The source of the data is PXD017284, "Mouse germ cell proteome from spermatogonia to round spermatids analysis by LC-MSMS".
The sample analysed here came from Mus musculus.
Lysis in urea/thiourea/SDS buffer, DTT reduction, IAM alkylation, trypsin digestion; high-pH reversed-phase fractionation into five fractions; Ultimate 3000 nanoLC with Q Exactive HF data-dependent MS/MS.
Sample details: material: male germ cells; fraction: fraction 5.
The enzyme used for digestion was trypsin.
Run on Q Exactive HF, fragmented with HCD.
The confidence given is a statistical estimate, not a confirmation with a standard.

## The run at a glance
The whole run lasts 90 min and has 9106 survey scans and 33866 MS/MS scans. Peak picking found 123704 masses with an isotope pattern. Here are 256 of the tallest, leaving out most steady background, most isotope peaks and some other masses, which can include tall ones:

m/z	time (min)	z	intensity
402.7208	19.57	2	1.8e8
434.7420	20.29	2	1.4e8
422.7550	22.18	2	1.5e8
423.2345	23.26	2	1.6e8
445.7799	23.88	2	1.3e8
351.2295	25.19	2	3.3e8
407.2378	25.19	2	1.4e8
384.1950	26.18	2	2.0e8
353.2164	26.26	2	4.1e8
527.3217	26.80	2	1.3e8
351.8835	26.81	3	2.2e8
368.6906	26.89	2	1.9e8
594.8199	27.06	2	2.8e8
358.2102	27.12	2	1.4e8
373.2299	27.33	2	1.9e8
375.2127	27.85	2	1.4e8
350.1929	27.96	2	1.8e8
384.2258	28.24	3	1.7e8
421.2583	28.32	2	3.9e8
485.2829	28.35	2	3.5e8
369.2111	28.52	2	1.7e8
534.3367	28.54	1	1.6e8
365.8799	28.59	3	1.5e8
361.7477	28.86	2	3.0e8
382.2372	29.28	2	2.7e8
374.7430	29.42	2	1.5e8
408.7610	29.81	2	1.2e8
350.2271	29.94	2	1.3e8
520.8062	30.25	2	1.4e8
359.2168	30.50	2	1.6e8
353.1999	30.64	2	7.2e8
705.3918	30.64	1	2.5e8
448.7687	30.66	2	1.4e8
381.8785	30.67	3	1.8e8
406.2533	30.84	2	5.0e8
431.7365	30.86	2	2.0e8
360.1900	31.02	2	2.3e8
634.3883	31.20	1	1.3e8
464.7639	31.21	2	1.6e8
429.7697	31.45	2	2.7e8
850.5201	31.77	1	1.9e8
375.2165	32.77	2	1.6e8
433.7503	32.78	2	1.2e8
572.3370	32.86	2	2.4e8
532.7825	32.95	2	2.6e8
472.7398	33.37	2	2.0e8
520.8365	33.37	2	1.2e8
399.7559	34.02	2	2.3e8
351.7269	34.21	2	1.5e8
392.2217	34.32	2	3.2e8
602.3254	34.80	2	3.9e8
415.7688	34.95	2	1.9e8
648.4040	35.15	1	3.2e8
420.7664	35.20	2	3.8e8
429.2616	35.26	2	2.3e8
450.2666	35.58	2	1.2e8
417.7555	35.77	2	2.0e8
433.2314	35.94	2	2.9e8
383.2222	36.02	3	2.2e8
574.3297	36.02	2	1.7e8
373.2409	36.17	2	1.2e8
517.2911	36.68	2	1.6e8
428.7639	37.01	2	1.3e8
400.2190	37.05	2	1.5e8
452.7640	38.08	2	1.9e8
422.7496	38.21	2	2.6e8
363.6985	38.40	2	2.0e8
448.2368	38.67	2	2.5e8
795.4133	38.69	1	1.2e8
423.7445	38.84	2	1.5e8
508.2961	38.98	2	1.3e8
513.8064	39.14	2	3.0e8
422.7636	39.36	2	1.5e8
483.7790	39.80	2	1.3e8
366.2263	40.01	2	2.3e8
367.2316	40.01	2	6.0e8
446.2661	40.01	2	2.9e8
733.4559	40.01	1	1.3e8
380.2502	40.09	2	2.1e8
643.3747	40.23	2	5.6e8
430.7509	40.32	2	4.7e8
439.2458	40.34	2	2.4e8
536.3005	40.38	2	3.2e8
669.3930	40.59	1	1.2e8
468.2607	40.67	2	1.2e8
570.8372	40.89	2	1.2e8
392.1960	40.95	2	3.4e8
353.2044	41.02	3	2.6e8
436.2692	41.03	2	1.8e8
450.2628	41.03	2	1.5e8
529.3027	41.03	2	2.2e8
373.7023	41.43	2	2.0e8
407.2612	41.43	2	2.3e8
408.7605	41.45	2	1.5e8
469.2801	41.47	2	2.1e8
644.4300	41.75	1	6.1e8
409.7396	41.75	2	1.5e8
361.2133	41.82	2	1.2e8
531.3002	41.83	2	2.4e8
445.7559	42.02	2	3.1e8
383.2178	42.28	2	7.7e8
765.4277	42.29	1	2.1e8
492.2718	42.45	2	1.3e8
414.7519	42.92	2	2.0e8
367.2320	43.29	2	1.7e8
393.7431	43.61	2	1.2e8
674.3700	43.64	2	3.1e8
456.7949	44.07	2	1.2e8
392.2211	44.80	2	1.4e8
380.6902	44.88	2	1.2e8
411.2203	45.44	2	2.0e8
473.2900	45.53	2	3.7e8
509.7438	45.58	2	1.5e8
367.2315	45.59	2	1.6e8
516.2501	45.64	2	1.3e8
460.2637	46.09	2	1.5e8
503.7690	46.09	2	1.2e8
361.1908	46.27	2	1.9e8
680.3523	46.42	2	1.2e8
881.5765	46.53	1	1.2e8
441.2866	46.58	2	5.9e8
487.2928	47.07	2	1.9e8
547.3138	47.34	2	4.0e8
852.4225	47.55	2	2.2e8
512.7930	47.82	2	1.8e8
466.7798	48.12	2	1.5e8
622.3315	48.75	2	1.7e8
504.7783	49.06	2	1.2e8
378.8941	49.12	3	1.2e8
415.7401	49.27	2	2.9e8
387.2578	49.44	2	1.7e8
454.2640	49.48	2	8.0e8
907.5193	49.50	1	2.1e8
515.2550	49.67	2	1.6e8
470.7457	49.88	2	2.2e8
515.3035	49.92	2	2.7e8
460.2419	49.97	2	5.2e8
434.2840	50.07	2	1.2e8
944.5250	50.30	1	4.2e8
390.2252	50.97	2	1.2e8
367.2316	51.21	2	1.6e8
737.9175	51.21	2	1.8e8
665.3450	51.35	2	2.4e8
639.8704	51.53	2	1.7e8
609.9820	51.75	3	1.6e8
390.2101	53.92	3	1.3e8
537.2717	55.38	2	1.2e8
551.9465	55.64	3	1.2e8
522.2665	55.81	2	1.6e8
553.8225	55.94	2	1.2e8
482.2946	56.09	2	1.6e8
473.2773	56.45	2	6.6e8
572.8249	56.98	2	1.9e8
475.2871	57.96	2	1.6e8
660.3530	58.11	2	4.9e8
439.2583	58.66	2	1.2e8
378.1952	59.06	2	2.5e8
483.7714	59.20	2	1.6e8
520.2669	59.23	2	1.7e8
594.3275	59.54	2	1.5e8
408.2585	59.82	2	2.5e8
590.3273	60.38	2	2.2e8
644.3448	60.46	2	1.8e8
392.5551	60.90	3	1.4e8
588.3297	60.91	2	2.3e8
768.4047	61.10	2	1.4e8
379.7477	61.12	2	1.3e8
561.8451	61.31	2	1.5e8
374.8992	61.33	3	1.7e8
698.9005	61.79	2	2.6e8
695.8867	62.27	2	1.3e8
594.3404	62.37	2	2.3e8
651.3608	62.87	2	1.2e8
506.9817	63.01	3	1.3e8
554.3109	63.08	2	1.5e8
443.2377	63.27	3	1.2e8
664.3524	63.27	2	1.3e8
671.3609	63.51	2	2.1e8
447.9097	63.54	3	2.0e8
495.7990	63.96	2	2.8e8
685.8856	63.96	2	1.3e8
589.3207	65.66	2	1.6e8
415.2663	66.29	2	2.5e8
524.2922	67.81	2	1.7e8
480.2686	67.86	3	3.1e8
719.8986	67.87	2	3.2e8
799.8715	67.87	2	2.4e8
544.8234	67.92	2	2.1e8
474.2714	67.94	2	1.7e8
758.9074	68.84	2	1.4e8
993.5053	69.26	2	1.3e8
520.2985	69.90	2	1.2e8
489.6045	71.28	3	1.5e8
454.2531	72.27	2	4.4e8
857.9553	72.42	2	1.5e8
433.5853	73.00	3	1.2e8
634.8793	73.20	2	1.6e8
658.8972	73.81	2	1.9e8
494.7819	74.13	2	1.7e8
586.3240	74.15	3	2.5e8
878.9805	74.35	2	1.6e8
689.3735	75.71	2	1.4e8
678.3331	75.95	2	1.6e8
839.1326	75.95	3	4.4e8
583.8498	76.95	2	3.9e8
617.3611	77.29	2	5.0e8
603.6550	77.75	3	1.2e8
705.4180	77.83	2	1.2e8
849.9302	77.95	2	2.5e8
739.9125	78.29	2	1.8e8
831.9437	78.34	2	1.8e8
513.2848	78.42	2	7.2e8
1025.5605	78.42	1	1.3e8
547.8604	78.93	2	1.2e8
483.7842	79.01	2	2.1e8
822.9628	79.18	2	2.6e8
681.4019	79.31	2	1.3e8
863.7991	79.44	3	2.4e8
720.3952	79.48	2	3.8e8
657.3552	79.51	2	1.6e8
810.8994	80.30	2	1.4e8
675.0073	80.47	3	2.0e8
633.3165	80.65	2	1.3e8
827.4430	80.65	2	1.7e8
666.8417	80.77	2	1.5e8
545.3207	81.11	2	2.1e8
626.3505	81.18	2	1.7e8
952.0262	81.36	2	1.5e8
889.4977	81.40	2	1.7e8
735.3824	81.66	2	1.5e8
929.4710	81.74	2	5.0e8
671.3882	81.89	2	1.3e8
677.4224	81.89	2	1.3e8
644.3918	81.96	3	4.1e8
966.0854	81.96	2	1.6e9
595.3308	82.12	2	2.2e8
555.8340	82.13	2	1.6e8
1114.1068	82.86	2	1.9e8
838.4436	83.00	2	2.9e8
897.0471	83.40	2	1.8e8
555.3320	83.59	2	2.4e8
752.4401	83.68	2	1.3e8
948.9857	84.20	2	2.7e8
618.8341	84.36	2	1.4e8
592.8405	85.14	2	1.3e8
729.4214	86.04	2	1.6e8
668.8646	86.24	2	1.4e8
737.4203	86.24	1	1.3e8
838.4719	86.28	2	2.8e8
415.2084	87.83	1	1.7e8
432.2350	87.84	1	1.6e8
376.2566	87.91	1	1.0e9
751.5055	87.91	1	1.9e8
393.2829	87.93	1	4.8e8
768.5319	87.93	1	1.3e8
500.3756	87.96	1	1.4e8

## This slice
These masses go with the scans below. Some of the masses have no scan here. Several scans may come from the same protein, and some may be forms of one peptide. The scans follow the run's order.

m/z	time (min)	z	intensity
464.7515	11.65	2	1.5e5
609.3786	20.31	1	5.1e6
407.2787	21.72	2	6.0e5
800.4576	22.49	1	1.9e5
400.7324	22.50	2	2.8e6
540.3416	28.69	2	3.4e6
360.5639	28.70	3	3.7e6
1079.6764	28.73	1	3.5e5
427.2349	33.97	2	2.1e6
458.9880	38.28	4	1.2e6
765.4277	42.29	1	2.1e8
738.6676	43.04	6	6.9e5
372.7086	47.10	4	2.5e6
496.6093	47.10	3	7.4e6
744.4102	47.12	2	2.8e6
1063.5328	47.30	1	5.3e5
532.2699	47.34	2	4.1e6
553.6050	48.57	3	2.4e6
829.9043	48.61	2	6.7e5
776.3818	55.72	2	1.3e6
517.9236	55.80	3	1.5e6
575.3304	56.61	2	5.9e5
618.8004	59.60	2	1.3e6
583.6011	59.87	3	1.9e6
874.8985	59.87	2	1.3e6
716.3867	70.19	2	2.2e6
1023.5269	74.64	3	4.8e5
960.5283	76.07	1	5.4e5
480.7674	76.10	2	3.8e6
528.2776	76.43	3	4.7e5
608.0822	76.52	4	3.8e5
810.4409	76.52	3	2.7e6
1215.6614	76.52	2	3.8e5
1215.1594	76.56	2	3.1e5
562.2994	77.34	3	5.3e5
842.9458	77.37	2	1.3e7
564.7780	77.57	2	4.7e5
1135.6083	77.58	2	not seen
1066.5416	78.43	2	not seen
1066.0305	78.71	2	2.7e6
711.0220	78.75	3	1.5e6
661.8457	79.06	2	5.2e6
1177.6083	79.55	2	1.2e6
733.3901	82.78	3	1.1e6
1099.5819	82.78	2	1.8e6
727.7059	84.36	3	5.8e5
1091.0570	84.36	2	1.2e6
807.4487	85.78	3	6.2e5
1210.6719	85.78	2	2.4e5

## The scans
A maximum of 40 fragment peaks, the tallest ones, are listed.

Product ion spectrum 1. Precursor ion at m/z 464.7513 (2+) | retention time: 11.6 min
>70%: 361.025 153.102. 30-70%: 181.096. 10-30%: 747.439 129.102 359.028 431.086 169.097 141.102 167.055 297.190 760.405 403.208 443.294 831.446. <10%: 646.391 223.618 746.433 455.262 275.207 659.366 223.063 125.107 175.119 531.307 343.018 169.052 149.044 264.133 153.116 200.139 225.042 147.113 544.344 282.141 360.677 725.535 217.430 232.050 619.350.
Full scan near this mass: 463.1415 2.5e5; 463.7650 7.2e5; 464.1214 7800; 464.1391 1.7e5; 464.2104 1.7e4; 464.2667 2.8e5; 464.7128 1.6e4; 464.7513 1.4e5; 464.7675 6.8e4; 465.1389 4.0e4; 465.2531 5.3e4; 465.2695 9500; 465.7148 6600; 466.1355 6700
Candidate sequences:
1. PATQKPMR (probable)
Peak identities:
ion	m/z
a2	141.102
b2	169.097
y1	175.119
y3	403.208
y4	531.307
y5	659.366
y6	760.405
y7	831.446

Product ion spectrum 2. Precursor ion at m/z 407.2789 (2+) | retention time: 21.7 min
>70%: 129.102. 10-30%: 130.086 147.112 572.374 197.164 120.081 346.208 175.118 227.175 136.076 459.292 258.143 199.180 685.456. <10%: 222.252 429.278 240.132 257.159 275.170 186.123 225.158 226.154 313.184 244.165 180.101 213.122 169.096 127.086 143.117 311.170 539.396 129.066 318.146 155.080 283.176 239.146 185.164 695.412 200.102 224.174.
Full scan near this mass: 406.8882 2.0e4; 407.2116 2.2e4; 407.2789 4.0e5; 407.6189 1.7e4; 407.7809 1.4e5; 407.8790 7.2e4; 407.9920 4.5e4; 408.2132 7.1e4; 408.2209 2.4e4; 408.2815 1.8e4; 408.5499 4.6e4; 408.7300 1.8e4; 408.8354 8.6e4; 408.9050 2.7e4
Candidate sequences:
1. KLILAQK (confident)
Peak identities:
ion	m/z
y1-18	129.102
y1-17	130.086
y1	147.112
b2-18	224.174
b2-17	225.158
y2-18	257.159
y2-17	258.143
y2	275.170
int LAQ	313.184
y3	346.208
y4	459.292
b5	539.396
y5	572.374
y6	685.456

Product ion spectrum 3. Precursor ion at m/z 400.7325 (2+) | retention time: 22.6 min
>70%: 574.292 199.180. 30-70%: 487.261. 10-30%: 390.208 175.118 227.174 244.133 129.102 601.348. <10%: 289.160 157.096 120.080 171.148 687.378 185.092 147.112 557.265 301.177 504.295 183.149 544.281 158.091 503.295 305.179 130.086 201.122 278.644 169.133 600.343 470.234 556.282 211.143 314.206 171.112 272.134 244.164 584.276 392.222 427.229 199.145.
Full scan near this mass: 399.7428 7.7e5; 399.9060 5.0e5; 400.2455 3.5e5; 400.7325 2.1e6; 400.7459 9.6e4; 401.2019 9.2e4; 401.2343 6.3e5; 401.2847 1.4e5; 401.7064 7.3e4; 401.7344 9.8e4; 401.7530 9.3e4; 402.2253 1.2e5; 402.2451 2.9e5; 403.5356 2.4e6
Candidate sequences:
1. LISPTGGR (confident)
Peak identities:
ion	m/z
int SP-28	157.096
y1-17	158.091
y1	175.118
int SP	185.092
a2	199.180
int IS	201.122
b2	227.174
y5^2	244.133
y3-17	272.134
y6-18^2	278.644
y3	289.160
b3	314.206
y4	390.208
precursor-17^2	392.222
y5-17	470.234
y5	487.261
y6-18	556.282
y6-17	557.265
y6	574.292
y7	687.378

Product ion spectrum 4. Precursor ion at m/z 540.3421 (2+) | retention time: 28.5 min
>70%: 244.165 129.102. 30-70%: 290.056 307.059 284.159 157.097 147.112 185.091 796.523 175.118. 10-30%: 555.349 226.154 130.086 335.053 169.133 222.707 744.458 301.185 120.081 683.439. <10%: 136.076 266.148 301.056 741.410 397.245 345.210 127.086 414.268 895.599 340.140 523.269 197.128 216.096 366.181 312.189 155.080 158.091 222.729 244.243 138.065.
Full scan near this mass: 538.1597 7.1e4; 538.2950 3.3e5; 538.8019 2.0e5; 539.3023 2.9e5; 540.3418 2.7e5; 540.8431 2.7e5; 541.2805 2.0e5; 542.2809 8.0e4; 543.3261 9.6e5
Candidate sequences:
1. SPVIKPLTPK (confident)
Peak identities:
ion	m/z
y1-18	129.102
y1-17	130.086
y1	147.112
a2	157.097
int PV-28	169.133
b2	185.091
int PV	197.128
y2-18	226.154
y2	244.165
b3-18	266.148
b3	284.159
int PLT	312.189
y3	345.210
b4	397.245
y5	555.349
y6	683.439
y7	796.523
y8	895.599

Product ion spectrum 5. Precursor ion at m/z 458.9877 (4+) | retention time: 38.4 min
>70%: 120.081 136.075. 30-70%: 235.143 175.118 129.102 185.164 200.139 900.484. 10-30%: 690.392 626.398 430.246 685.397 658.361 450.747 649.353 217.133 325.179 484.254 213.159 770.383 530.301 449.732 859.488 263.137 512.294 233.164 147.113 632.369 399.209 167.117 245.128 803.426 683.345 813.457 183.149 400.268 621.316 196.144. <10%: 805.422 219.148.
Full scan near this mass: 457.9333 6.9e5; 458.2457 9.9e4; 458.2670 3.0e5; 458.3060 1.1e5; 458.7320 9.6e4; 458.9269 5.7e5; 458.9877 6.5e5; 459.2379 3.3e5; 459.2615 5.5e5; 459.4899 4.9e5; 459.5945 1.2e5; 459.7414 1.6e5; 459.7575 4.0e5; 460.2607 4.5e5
Candidate sequences:
1. [-17.0265]-QKPFQSSSTPLHLSHR (probable)
Peak identities:
ion	m/z
imm F	120.081
y1	175.118
y5^2	325.179
y3	399.209
y7^2	430.246
b4	484.254
y4	512.294
y5	649.353
y7	859.488
Likely interfering peptide: YVVISQGLDKPR (3+, m/z 458.93): b2 263.137, y3 400.268, y6 685.397, y7 813.457, y8 900.484

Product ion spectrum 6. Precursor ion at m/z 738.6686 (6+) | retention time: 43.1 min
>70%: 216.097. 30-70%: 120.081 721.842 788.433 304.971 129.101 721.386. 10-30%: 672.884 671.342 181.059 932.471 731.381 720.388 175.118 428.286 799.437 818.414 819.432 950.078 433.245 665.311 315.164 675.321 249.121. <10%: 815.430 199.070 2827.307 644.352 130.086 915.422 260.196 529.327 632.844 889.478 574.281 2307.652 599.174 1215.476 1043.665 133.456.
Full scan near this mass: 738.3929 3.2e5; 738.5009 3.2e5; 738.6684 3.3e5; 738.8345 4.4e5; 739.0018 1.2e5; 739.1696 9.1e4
Candidate sequences:
1. SQVEDAEDREDTVSEEKPESHNHGQNLFQSANSSDTPALK as its M+1 isotope (possible)
Peak identities:
ion	m/z
imm F	120.081
y1-18	129.101
y1-17	130.086
b2-17	199.070
b2	216.097
y2	260.196
b3	315.164
y4	428.286
y5	529.327
y6	644.352
y7	731.381
y8	818.414
y9-17	915.422
y9	932.471

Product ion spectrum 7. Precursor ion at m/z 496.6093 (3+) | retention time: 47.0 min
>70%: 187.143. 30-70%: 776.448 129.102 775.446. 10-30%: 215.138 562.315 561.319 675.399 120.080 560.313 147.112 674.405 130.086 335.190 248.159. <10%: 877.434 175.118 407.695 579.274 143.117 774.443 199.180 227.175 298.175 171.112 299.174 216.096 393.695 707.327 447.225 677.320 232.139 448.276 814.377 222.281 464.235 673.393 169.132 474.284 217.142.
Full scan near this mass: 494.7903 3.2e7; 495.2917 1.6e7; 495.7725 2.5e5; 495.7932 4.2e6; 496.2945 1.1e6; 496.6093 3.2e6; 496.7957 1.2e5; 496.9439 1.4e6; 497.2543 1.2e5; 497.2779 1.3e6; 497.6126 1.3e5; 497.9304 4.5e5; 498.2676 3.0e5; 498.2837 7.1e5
Candidate sequences:
1. KQDGFTHILLSTK (confident)
Peak identities:
ion	m/z
b2-18^2	120.080
y1-18	129.102
y1-17	130.086
y1	147.112
y2	248.159
y3	335.190
b7^2	407.695
y4	448.276
b8^2	464.235
b6	677.320
b7	814.377

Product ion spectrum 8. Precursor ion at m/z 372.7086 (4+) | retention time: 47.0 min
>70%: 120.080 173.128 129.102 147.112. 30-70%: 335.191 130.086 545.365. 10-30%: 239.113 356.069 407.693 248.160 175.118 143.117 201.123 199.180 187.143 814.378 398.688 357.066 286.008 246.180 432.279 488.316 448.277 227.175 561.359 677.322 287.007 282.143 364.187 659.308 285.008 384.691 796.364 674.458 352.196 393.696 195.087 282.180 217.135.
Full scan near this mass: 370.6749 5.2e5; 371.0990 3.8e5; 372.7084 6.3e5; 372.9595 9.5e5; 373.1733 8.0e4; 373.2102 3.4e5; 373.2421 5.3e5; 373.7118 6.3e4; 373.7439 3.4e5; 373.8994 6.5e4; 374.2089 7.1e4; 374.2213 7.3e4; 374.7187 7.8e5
The same neutral mass as scan 7, in a different charge state and at about the same time. The peaks in common include that scan's b6, b7, b7^2, y1, y2, y3 and y4.
Candidate sequences:
1. KQDGFTHILLSTK (confident)
Peak identities:
ion	m/z
b2-18^2	120.080
y1-18	129.102
y1-17	130.086
y1	147.112
int LS-28	173.128
int IL-28	199.180
int LS	201.123
int IL	227.175
int TH	239.113
y2	248.160
y3	335.191
int THI	352.196
b7-18^2	398.688
b7^2	407.693
y4	448.277
y5	561.359
b6-18	659.308
b6	677.322
b7-18	796.364
b7	814.378

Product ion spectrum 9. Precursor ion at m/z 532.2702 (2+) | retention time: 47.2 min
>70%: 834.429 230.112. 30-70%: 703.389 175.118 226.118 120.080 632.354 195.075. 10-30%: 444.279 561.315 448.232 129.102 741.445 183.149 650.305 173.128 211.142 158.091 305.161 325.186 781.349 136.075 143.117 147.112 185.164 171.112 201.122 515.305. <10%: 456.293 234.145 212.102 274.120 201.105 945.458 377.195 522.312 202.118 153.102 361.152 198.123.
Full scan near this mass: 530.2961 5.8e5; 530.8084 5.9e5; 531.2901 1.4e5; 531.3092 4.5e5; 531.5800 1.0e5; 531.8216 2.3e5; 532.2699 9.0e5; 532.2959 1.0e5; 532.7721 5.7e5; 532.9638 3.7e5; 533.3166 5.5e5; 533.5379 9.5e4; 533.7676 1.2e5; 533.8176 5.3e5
Candidate sequences:
1. TQMAALAAMR (confident)
Peak identities:
ion	m/z
y1-17	158.091
y1	175.118
a2	202.118
b2-18	212.102
b2	230.112
int MAA	274.120
b3	361.152
y3	377.195
y4	448.232
y5	561.315
y6	632.354
y7	703.389
y8	834.429
y9-17	945.458

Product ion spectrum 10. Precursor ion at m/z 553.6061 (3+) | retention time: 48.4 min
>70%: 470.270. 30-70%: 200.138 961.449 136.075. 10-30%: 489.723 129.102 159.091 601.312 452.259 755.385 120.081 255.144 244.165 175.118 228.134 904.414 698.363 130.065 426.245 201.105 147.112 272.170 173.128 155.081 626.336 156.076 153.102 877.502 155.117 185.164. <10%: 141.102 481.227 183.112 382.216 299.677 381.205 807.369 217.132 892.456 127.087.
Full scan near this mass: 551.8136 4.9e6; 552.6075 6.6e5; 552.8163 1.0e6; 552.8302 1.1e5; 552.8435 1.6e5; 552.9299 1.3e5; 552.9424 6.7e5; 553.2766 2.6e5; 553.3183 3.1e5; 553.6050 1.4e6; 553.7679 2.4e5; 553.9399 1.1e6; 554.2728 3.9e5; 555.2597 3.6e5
Candidate sequences:
1. PQRPFYDGPMPTPR (confident)
Peak identities:
ion	m/z
imm F	120.081
int GP-28	127.087
imm Y	136.075
int GP	155.081
y1	175.118
y2-17	255.144
y2	272.170
b3	382.216
y4-18	452.259
y4	470.270
b8^2	481.227
y5	601.312
b5	626.336
y6	698.363
y7	755.385
b7	904.414
b8	961.449

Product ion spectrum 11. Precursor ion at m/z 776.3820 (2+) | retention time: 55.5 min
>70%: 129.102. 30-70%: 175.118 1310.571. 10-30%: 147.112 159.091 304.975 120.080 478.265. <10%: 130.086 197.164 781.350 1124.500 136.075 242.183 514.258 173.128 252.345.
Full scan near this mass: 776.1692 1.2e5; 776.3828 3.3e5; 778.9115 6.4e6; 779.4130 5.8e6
Candidate sequences:
1. KIWGSAQGMDSMLK (probable)
Peak identities:
ion	m/z
y1-18	129.102
y1-17	130.086
y1	147.112
imm W	159.091
b2	242.183
y4	478.265
y7	781.350
y11	1124.500
y12	1310.571

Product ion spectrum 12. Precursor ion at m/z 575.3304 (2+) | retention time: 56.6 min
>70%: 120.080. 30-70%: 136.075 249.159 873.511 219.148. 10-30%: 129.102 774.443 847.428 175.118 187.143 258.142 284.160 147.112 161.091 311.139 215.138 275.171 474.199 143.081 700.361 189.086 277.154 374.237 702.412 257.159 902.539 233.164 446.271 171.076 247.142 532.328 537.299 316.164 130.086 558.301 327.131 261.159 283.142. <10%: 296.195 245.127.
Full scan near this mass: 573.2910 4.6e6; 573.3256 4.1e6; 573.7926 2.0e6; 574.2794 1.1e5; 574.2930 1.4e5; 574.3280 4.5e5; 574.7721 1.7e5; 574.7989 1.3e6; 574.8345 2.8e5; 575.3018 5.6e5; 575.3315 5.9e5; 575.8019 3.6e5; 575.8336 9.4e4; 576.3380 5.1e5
Candidate sequences:
1. YIVSQLGLTR (probable)
Peak identities:
ion	m/z
imm Y	136.075
y1	175.118
a2	249.159
b2	277.154
y4	446.271
y7	774.443
y8	873.511

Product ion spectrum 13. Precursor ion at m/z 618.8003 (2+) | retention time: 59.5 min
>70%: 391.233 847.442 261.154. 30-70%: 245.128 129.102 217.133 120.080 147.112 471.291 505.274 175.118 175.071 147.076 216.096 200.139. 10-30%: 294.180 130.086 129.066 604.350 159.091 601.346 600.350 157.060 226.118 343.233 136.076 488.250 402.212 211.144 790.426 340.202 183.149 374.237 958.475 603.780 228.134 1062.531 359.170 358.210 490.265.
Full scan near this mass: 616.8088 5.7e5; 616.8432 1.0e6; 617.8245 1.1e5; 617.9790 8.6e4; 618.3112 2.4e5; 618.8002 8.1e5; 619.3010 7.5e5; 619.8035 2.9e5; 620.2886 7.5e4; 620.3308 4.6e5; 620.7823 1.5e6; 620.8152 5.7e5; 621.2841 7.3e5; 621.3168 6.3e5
Candidate sequences:
1. SSSQGWVNPFK (confident)
Peak identities:
ion	m/z
imm F	120.080
y1-18	129.102
y1-17	130.086
a2	147.076
y1	147.112
b2-18	157.060
imm W	159.091
b2	175.071
int SQ	216.096
int PF-28	217.133
int PF	245.128
y2	294.180
int NPF	359.170
y3	391.233
y8^2	488.250
y4	505.274
y5	604.350
y6	790.426
y7	847.442
y8-17	958.475
y9	1062.531

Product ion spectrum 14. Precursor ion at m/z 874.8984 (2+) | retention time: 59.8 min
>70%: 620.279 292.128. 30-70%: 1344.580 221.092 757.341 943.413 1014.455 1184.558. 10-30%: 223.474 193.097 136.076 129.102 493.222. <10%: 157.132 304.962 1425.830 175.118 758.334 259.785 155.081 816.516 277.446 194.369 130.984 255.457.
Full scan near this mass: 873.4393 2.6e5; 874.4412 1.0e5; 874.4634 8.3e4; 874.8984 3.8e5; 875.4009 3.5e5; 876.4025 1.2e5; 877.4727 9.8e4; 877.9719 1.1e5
Candidate sequences:
1. GYAIC[+57.0215]GLAWHPTC[+57.0215]SR (confident)
Peak identities:
ion	m/z
imm Y	136.076
y1	175.118
a2	193.097
b2	221.092
b3	292.128
y5	620.279
y6	757.341
y7	943.413
y8	1014.455
y10	1184.558
y11	1344.580

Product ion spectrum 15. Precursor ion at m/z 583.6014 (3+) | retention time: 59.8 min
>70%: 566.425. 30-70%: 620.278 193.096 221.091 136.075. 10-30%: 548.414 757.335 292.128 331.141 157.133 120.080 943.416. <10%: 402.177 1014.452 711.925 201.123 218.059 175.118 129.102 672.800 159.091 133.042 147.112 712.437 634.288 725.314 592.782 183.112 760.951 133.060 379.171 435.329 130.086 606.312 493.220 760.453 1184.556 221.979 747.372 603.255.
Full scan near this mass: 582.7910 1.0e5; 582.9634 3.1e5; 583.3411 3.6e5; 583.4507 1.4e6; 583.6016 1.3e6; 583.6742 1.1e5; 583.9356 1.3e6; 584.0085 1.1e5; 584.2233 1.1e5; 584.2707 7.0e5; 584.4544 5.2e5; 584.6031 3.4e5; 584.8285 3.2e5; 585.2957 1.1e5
The same neutral mass as scan 14, at another charge and at about the same time. Recurring here: that scan's b2, b3, y1, y5, y6, y7, y8 and y10.
Candidate sequences:
1. GYAIC[+57.0215]GLAWHPTC[+57.0215]SR (confident)
Peak identities:
ion	m/z
imm C(cam)	133.042
imm Y	136.075
imm W	159.091
y1	175.118
a2	193.096
int C[+57.0215]G	218.059
b2	221.091
b3	292.128
int IC[+57.0215]G	331.141
y6^2	379.171
int AIC[+57.0215]G	402.177
y10^2	592.782
y5-17	603.255
y5	620.278
y11^2	672.800
y6	757.335
y7	943.416
y8	1014.452
y10	1184.556

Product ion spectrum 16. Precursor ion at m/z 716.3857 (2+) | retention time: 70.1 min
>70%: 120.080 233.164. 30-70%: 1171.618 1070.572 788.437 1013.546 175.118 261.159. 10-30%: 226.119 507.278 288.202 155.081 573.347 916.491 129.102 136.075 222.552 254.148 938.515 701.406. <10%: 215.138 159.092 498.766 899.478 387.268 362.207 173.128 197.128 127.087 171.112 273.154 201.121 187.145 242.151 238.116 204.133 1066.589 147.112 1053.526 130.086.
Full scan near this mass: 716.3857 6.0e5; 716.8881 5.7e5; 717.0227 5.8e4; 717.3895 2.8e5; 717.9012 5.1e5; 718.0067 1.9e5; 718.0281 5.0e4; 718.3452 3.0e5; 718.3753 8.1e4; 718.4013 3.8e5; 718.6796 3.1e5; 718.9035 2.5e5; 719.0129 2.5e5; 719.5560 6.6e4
Candidate sequences:
1. FLTGPQSQWVLR (confident)
Peak identities:
ion	m/z
imm F	120.080
int GP-28	127.087
int GP	155.081
imm W	159.092
y1	175.118
int LT-28	187.145
int LT-18	197.128
int LT	215.138
int PQ	226.119
a2	233.164
b2	261.159
y2	288.202
b3	362.207
y3	387.268
y8-17^2	498.766
y8^2	507.278
y4	573.347
y5	701.406
y6	788.437
y7	916.491
y8	1013.546
y9	1070.572
y10	1171.618

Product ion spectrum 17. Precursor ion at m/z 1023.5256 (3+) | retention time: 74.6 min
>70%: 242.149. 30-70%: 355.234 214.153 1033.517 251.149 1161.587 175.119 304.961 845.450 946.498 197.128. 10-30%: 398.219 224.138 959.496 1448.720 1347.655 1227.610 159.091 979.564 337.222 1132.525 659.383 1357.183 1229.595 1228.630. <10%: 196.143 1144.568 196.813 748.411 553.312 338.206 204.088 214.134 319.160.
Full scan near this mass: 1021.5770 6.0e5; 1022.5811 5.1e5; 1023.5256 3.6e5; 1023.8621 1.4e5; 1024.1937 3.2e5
Candidate sequences:
1. QLLPLSSSVHSSVGQVTWQSTGEASNLVR as its M+1 isotope (probable)
Peak identities:
ion	m/z
imm W	159.091
y1	175.119
a2	214.153
b2-18	224.138
b2	242.149
b3-18	337.222
b3-17	338.206
b3	355.234
y6	659.383
y8	845.450
y9	946.498
y11-17	1144.568
y11	1161.587
y12	1347.655
y26^2	1357.183
y13	1448.720

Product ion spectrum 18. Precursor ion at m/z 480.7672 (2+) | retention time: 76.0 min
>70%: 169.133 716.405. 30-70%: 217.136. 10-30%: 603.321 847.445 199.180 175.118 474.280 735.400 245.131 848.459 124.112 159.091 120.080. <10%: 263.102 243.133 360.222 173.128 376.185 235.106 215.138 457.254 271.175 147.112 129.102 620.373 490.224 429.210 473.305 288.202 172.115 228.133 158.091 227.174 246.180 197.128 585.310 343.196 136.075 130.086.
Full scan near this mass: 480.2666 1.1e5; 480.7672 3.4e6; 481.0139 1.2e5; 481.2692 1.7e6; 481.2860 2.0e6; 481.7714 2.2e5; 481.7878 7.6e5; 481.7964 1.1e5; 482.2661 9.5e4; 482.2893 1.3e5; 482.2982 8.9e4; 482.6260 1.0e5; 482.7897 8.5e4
Candidate sequences:
1. LMLEWIR (confident)
Peak identities:
ion	m/z
y1-17	158.091
imm W	159.091
y1	175.118
int LE-28	215.138
a2	217.136
int LE	243.133
b2	245.131
y2-17	271.175
y2	288.202
int LEW	429.210
y3-17	457.254
y3	474.280
y4-18	585.310
y4	603.321
y5	716.405
y6	847.445

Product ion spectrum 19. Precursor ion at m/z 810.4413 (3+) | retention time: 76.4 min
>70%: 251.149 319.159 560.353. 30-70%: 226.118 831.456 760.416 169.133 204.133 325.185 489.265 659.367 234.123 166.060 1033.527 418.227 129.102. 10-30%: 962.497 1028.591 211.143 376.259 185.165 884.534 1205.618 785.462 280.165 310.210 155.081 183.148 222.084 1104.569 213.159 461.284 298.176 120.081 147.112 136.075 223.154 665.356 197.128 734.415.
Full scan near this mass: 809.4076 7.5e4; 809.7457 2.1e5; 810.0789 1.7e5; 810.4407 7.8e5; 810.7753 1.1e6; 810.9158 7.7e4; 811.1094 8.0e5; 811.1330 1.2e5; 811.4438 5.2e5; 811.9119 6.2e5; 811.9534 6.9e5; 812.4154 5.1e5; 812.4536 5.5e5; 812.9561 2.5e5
Candidate sequences:
1. IHPLVPQVSGPVTAAMATGLAVN[+0.9840]GK (confident)
Peak identities:
ion	m/z
y1-18	129.102
y1	147.112
int GP	155.081
int VP-28	169.133
int PL-28	183.148
int LV-28	185.165
int VP	197.128
y2	204.133
int PL	211.143
int LV	213.159
a2	223.154
int PQ	226.118
b2	251.149
int PVT-18	280.165
int PVT	298.176
int PLV	310.210
y3	319.159
int VPQ	325.185
y4	418.227
b4	461.284
y5	489.265
b5	560.353
y7	659.367
b15^2	734.415
y8	760.416
b7	785.462
y9	831.456
b8	884.534
y10	962.497
b10	1028.591
y11	1033.527
y12	1104.569
y13	1205.618

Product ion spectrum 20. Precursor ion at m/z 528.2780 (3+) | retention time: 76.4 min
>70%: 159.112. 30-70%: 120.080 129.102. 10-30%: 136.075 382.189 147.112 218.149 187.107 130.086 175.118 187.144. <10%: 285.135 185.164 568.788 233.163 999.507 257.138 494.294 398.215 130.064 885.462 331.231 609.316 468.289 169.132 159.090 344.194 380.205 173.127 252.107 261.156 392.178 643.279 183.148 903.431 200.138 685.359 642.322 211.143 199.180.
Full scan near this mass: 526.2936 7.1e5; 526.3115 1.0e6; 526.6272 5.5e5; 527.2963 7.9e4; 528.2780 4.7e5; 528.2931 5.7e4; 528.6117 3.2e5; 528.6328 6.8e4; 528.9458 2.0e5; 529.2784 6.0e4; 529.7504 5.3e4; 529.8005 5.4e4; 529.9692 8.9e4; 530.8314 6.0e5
Candidate sequences:
1. SVLFHNYLDYLAK (confident)
Peak identities:
ion	m/z
imm F	120.080
y1-18	129.102
y1-17	130.086
imm Y	136.075
y1	147.112
a2	159.112
b2	187.107
y2-18	200.138
y2	218.149
int LF-28	233.163
int HN	252.107
int FH-28	257.138
int LF	261.156
int FH	285.135
y3	331.231
int YLD	392.178
int LFH	398.215
y4	494.294
y9^2	568.788
y5	609.316
y10^2	642.322
y7	885.462
y8	999.507

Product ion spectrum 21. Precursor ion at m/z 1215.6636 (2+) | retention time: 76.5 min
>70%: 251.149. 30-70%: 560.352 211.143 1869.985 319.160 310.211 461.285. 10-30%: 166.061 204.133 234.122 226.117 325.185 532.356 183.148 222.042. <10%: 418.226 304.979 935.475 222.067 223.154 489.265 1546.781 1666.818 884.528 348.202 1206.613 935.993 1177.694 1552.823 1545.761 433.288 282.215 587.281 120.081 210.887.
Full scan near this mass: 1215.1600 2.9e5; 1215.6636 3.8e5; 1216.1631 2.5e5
Candidate sequences:
1. IHPLVPQVSGPVTAAMATGLAVN[+0.9840]GK as its M+1 isotope (probable)
Peak identities:
ion	m/z
int PL-28	183.148
y2	204.133
int PL	211.143
a2	223.154
int PQ	226.117
b2	251.149
int PLV	310.211
y3	319.160
int VPQ	325.185
b3	348.202
y4	418.226
a4	433.288
b4	461.285
y5	489.265
a5	532.356
b5	560.352
b8	884.528

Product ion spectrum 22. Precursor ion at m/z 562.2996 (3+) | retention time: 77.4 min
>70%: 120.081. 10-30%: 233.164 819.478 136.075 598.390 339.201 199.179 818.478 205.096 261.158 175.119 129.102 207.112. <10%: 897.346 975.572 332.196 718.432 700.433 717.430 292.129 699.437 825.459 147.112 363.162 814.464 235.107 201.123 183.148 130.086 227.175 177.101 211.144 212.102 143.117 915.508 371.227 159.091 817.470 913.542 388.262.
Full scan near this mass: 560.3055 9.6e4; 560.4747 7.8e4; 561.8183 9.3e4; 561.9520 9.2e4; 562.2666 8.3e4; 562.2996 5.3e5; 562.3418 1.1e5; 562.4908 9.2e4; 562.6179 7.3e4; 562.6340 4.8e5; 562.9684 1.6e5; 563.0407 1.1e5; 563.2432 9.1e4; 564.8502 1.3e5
Candidate sequences:
1. FIAYQFTDTPLQIK (confident)
Peak identities:
ion	m/z
imm F	120.081
y1-18	129.102
y1-17	130.086
imm Y	136.075
y1	147.112
int PL-28	183.148
int AY-28	207.112
int PL	211.144
a2	233.164
int AY	235.107
b2	261.158
int YQ	292.129
b3	332.196
int PLQ	339.201
y3-17	371.227
y5	598.390
y6	699.437
y7	814.464
y8	915.508

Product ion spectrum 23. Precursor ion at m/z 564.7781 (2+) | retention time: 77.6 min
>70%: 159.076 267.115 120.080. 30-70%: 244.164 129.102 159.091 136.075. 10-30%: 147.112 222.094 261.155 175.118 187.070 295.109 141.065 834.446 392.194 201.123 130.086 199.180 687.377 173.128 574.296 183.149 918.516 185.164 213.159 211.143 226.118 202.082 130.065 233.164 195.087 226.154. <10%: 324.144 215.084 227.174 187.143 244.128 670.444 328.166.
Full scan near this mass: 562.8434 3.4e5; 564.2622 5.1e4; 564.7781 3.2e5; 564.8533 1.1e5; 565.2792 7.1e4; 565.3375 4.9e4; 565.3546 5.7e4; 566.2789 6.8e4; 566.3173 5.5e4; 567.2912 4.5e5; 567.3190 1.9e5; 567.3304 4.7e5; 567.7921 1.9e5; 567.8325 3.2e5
Candidate sequences:
1. MYFLSGWPK (confident)
Peak identities:
ion	m/z
imm F	120.080
y1-18	129.102
y1-17	130.086
imm Y	136.075
y1	147.112
imm W	159.091
int LS-28	173.128
int LS	201.123
y2-18	226.154
y2	244.164
a2	267.115
b2	295.109
y5	574.296
y6	687.377
y7	834.446

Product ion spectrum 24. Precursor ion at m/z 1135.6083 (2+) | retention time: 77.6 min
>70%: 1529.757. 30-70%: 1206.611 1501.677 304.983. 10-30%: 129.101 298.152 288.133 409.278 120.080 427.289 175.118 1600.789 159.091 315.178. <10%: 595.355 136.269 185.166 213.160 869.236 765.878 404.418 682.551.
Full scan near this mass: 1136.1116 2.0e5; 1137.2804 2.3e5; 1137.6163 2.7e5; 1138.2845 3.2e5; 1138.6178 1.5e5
Candidate sequences:
1. VLLTWKPPEPPPETSFIYR (probable)
Peak identities:
ion	m/z
imm F	120.080
imm W	159.091
y1	175.118
a2	185.166
b2	213.160
int TW	288.133
int WK	315.178
b4-18	409.278
b4	427.289
b5-18	595.355
y10	1206.611
y13	1529.757

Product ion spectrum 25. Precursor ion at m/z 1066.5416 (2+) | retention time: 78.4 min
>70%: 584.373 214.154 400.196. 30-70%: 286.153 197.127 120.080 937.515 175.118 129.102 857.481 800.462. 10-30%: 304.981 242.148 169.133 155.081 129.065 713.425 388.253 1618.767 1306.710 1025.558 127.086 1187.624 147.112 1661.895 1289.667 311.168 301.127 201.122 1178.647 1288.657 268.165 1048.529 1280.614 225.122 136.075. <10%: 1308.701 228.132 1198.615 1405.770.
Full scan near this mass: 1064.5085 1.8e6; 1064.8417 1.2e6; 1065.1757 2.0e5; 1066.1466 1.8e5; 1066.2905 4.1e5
Candidate sequences:
1. VWNISDQTC[+57.0215]AVSWPVLQK as its M+1 isotope (probable)
Peak identities:
ion	m/z
y1-18	129.102
y1	147.112
b2	286.153
y3	388.253
b3	400.196
y5	584.373
y7	857.481
y10	1187.624
y11	1288.657
y11 13C	1289.667
y14	1618.767

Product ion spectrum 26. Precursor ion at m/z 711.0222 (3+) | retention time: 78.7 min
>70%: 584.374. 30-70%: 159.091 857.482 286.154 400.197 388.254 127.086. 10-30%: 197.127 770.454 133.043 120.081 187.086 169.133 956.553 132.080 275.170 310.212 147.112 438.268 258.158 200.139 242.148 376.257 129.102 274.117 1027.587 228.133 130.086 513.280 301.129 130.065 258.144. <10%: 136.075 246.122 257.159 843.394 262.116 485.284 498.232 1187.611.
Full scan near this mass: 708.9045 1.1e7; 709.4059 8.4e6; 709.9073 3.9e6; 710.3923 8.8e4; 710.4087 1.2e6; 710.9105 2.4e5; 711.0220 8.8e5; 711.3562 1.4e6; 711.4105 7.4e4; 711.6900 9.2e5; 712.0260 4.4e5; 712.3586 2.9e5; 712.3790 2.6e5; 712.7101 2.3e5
Candidate sequences:
1. VWNISDQTC[+57.0215]AVSWPVLQK (confident)
Peak identities:
ion	m/z
y1-18	129.102
y1-17	130.086
imm C(cam)	133.043
y1	147.112
imm W	159.091
int PV-28	169.133
int PV	197.127
int NI-28	200.139
int NI	228.133
int LQ	242.148
int SW-28	246.122
y2-18	257.159
y2-17	258.144
a2	258.158
int SW	274.117
y2	275.170
b2	286.154
int WN	301.129
int PVL	310.212
y3	388.254
b3	400.197
int PVLQ	438.268
a4	485.284
b4	513.280
y5	584.374
y6	770.454
b7	843.394
y7	857.482
y8	956.553
y9	1027.587
y10	1187.611

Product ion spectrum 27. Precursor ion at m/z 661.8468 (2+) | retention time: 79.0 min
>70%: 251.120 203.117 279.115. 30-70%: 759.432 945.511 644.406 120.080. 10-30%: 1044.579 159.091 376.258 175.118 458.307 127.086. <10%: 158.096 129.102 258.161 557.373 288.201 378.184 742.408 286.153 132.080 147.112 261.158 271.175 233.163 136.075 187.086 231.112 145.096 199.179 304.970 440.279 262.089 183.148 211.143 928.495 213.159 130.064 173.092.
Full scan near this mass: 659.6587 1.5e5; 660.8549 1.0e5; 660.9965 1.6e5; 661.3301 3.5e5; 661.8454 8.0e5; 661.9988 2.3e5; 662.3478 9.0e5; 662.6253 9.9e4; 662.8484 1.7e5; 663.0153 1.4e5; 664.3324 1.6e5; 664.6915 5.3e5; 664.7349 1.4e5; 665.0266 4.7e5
Candidate sequences:
1. FMVWN[+0.9840]SVGIIR (confident)
Peak identities:
ion	m/z
imm F	120.080
imm W	159.091
y1	175.118
a2	251.120
int VW-28	258.161
y2-17	271.175
b2	279.115
int VW	286.153
y2	288.201
b3	378.184
y4	458.307
y5	557.373
y6	644.406
y7-17	742.408
y7	759.432
y8	945.511
y9	1044.579

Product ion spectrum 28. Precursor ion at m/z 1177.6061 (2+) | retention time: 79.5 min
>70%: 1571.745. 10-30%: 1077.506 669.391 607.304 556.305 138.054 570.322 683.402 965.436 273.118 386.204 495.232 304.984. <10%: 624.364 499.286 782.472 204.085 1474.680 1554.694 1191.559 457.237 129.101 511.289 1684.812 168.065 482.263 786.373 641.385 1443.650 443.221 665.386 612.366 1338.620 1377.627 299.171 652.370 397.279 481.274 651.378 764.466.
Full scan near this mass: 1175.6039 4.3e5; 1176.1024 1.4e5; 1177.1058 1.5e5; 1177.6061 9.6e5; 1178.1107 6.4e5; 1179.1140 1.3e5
Candidate sequences:
1. AVSGQLLLPPWNPQSSAPFESK as its M+1 isotope (probable)
Peak identities:
ion	m/z
y1-18	129.101
int SGQ	273.118
int GQL	299.171
int SGQL	386.204
b5	443.221
int PPWN	495.232
b6	556.305
y5	607.304
b7-18	651.378
b7-17	652.370
b7	669.391
b8-18	764.466
b8	782.472
y14^2	786.373
y10	1077.506
y11	1191.559
y12	1377.627
y13	1474.680
y14-17	1554.694
y14	1571.745
y15	1684.812

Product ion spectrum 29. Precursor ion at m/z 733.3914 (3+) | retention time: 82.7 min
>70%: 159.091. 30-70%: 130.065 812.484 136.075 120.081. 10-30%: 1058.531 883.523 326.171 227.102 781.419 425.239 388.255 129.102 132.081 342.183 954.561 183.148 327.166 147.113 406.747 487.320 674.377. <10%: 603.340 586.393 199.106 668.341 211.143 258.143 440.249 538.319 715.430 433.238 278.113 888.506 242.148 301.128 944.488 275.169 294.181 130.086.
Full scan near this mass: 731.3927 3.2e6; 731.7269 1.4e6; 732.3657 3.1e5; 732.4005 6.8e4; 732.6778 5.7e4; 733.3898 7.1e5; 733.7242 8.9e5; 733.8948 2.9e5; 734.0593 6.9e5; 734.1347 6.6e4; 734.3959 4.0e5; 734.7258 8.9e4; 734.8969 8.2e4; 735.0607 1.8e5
Candidate sequences:
1. MPLPTQLYNWAAPEVVLQK (confident)
Peak identities:
ion	m/z
y1-18	129.102
y1-17	130.086
imm Y	136.075
y1	147.113
imm W	159.091
int PL-28	183.148
int PT	199.106
int PL	211.143
int PE	227.102
int QL	242.148
y2-17	258.143
y2	275.169
int YN	278.113
int NW	301.128
int PEV	326.171
int PTQ	327.166
b3	342.183
y3	388.255
y7^2	406.747
int PEVV	425.239
int LPTQ	440.249
y4	487.320
int PEVVL	538.319
y5	586.393
b6	668.341
y6	715.430
b7	781.419
y7	812.484
y8	883.523
b8	944.488
y9	954.561
b9	1058.531

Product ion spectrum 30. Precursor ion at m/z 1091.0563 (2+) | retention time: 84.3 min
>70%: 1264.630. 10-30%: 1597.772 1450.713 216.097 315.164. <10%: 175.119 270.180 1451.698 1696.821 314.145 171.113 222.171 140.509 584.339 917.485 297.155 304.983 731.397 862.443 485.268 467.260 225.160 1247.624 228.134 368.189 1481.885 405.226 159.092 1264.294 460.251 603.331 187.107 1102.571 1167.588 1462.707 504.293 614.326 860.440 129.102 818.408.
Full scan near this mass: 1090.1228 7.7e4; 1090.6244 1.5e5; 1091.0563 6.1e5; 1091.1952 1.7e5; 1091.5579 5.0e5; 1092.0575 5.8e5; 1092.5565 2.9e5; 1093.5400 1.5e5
Candidate sequences:
1. GLVSQVFWPGTFTQEVMVR (confident)
Peak identities:
ion	m/z
imm W	159.092
b2	171.113
y1	175.119
int VS	187.107
int SQ	216.097
int QV	228.134
b3	270.180
int VSQ-18	297.155
int VSQ	315.164
y3	405.226
b5-18	467.260
b5	485.268
y4	504.293
b6	584.339
y7	862.443
b8	917.485
y10	1167.588
y11	1264.630
y12	1450.713
y13	1597.772

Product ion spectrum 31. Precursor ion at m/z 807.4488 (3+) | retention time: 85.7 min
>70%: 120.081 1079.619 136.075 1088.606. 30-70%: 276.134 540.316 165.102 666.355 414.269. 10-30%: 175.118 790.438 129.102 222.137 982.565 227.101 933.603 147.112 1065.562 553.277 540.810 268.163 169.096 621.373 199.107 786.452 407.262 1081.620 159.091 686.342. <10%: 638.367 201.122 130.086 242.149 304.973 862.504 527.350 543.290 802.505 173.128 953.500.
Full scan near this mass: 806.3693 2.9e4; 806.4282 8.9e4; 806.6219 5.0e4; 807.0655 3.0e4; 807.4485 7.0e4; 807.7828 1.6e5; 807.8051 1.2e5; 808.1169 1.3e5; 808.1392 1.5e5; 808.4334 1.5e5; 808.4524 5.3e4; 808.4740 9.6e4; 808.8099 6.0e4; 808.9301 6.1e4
Candidate sequences:
1. FQPAVGPPSLAYLPPVMQLPGLK (probable)
Peak identities:
ion	m/z
imm F	120.081
y1-18	129.102
y1-17	130.086
imm Y	136.075
y1	147.112
int PA	169.096
int SL-28	173.128
int SL	201.122
int QL	242.149
int PAV	268.163
b2	276.134
int LPPV	407.262
y4	414.269
y5	527.350
y10^2	540.316
b5	543.290
int PPVMQ	553.277
y7	786.452
y16^2	862.504
y9	982.565
b11	1065.562
y10	1079.619

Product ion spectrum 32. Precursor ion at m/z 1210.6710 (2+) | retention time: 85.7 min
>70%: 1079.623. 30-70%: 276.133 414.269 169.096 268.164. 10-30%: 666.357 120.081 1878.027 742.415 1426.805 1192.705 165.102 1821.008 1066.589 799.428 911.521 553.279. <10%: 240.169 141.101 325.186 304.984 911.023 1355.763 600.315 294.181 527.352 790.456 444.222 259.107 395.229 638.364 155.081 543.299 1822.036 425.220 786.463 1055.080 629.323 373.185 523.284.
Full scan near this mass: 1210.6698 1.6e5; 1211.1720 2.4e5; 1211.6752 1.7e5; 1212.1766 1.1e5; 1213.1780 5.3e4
The same neutral mass as scan 31, in a different charge state and at about the same time. The peaks in common include scan 31's b2, y4, y5 and y10.
Candidate sequences:
1. FQPAVGPPSLAYLPPVMQLPGLK (confident)
Peak identities:
ion	m/z
imm F	120.081
int PA-28	141.101
int GP	155.081
int PA	169.096
b2-17	259.107
int PAV	268.164
b2	276.133
int PPV	294.181
int PAVG	325.186
b3	373.185
int PPSL	395.229
y4	414.269
int PPVM	425.220
b4	444.222
y5	527.352
int PPVMQ	553.279
b6	600.315
int PPSLAY	629.323
int PPVMQL	666.357
y17^2	911.023
y17^2 13C	911.521
y10	1079.623
y11	1192.705
y12	1355.763
y13	1426.805

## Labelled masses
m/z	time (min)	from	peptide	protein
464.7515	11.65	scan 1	PATQKPMR	Wdhd1
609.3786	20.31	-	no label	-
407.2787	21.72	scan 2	KLILAQK	Wdhd1
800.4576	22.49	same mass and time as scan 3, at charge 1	LISPTGGR	Sec24a
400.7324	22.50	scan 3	LISPTGGR	Sec24a
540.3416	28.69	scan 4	SPVIKPLTPK	Wdhd1
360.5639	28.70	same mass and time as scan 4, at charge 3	SPVIKPLTPK	Wdhd1
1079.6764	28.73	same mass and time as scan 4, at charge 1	SPVIKPLTPK	Wdhd1
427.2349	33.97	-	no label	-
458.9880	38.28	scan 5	[-17.0265]-QKPFQSSSTPLHLSHR	Wdhd1
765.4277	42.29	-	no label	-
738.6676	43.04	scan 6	SQVEDAEDREDTVSEEKPESHNHGQNLFQSANSSDTPALK as its M+1 isotope (uncertain)	Wdhd1, if the peptide is right
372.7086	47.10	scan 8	KQDGFTHILLSTK	Cdyl
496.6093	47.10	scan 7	KQDGFTHILLSTK	Cdyl
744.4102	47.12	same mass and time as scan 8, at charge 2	KQDGFTHILLSTK	Cdyl
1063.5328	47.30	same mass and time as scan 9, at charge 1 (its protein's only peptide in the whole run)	TQMAALAAMR	Arid3a (rests on one peptide)
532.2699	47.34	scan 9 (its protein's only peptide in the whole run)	TQMAALAAMR	Arid3a (rests on one peptide)
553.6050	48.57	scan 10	PQRPFYDGPMPTPR	Wdhd1
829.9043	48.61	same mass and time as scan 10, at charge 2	PQRPFYDGPMPTPR	Wdhd1
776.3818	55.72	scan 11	KIWGSAQGMDSMLK	Cdyl
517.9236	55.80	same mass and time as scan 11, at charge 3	KIWGSAQGMDSMLK	Cdyl
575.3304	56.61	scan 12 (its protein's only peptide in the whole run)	YIVSQLGLTR	Mast2 (rests on one peptide)
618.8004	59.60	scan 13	SSSQGWVNPFK	Wdhd1
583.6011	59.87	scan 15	GYAIC[+57.0215]GLAWHPTC[+57.0215]SR	Wdhd1
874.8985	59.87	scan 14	GYAIC[+57.0215]GLAWHPTC[+57.0215]SR	Wdhd1
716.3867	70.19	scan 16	FLTGPQSQWVLR	Obsl1
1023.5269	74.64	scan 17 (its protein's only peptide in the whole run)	QLLPLSSSVHSSVGQVTWQSTGEASNLVR as its M+1 isotope	Mast2 (rests on one peptide)
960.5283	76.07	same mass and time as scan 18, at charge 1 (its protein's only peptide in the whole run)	LMLEWIR	Saal1 (rests on one peptide)
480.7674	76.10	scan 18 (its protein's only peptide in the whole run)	LMLEWIR	Saal1 (rests on one peptide)
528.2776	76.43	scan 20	SVLFHNYLDYLAK	Wdhd1
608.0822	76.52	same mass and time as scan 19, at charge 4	IHPLVPQVSGPVTAAMATGLAVN[+0.9840]GK	Cdyl
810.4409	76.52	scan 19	IHPLVPQVSGPVTAAMATGLAVN[+0.9840]GK	Cdyl
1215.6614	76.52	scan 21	IHPLVPQVSGPVTAAMATGLAVN[+0.9840]GK as its M+1 isotope	Cdyl
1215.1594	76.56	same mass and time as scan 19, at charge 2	IHPLVPQVSGPVTAAMATGLAVN[+0.9840]GK	Cdyl
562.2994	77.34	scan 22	FIAYQFTDTPLQIK	Supt5h
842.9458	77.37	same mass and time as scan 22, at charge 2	FIAYQFTDTPLQIK	Supt5h
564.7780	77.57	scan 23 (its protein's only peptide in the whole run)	MYFLSGWPK	Ric1 (rests on one peptide)
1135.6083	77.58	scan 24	VLLTWKPPEPPPETSFIYR	Obsl1
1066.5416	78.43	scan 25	VWNISDQTC[+57.0215]AVSWPVLQK as its M+1 isotope	Wdhd1
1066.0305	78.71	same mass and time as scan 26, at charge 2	VWNISDQTC[+57.0215]AVSWPVLQK	Wdhd1
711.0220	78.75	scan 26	VWNISDQTC[+57.0215]AVSWPVLQK	Wdhd1
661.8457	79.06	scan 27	FMVWN[+0.9840]SVGIIR	Wdhd1
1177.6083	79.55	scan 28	AVSGQLLLPPWNPQSSAPFESK as its M+1 isotope	Tex14
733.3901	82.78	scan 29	MPLPTQLYNWAAPEVVLQK	Tex14
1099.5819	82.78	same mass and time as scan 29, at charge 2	MPLPTQLYNWAAPEVVLQK	Tex14
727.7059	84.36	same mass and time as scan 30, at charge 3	GLVSQVFWPGTFTQEVMVR	Cdyl
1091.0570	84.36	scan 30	GLVSQVFWPGTFTQEVMVR	Cdyl
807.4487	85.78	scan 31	FQPAVGPPSLAYLPPVMQLPGLK	Tex14
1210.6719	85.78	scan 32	FQPAVGPPSLAYLPPVMQLPGLK	Tex14

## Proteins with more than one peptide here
- Scans 1, 2, 4, 5, 10, 13, 14, 15, 20, 25, 26 and 27: 10 peptides of WD repeat and HMG-box DNA-binding protein 1 (Wdhd1, P59328). These scans cover residues 2-9, 162-179, 273-287, 409-449, 725-737, 798-804, 896-906 and 949-958 of its 1117 residues. Scan 6 may belong here too.
- Scans 7, 8, 11, 19, 21 and 30: 4 peptides of Chromodomain Y-like protein (Cdyl, Q9WTK2). These scans cover residues 255-279, 343-355, 513-531 and 571-584 of its 593 residues.
- Scans 12 and 17: 2 peptides of Microtubule-associated serine/threonine-protein kinase 2 (Mast2, Q60592). These scans cover residues 51-79 and 402-411 of its 1734 residues.
- Scans 16 and 24: 2 peptides of Obscurin-like protein 1 (Obsl1, D3YYU8). These scans cover residues 130-141 and 534-552 of its 1804 residues.
- Scans 28, 29, 31 and 32: 3 peptides of Inactive serine/threonine-protein kinase TEX14 (Tex14, Q7M6U3). These scans cover residues 407-425, 786-808 and 939-960 of its 1450 residues.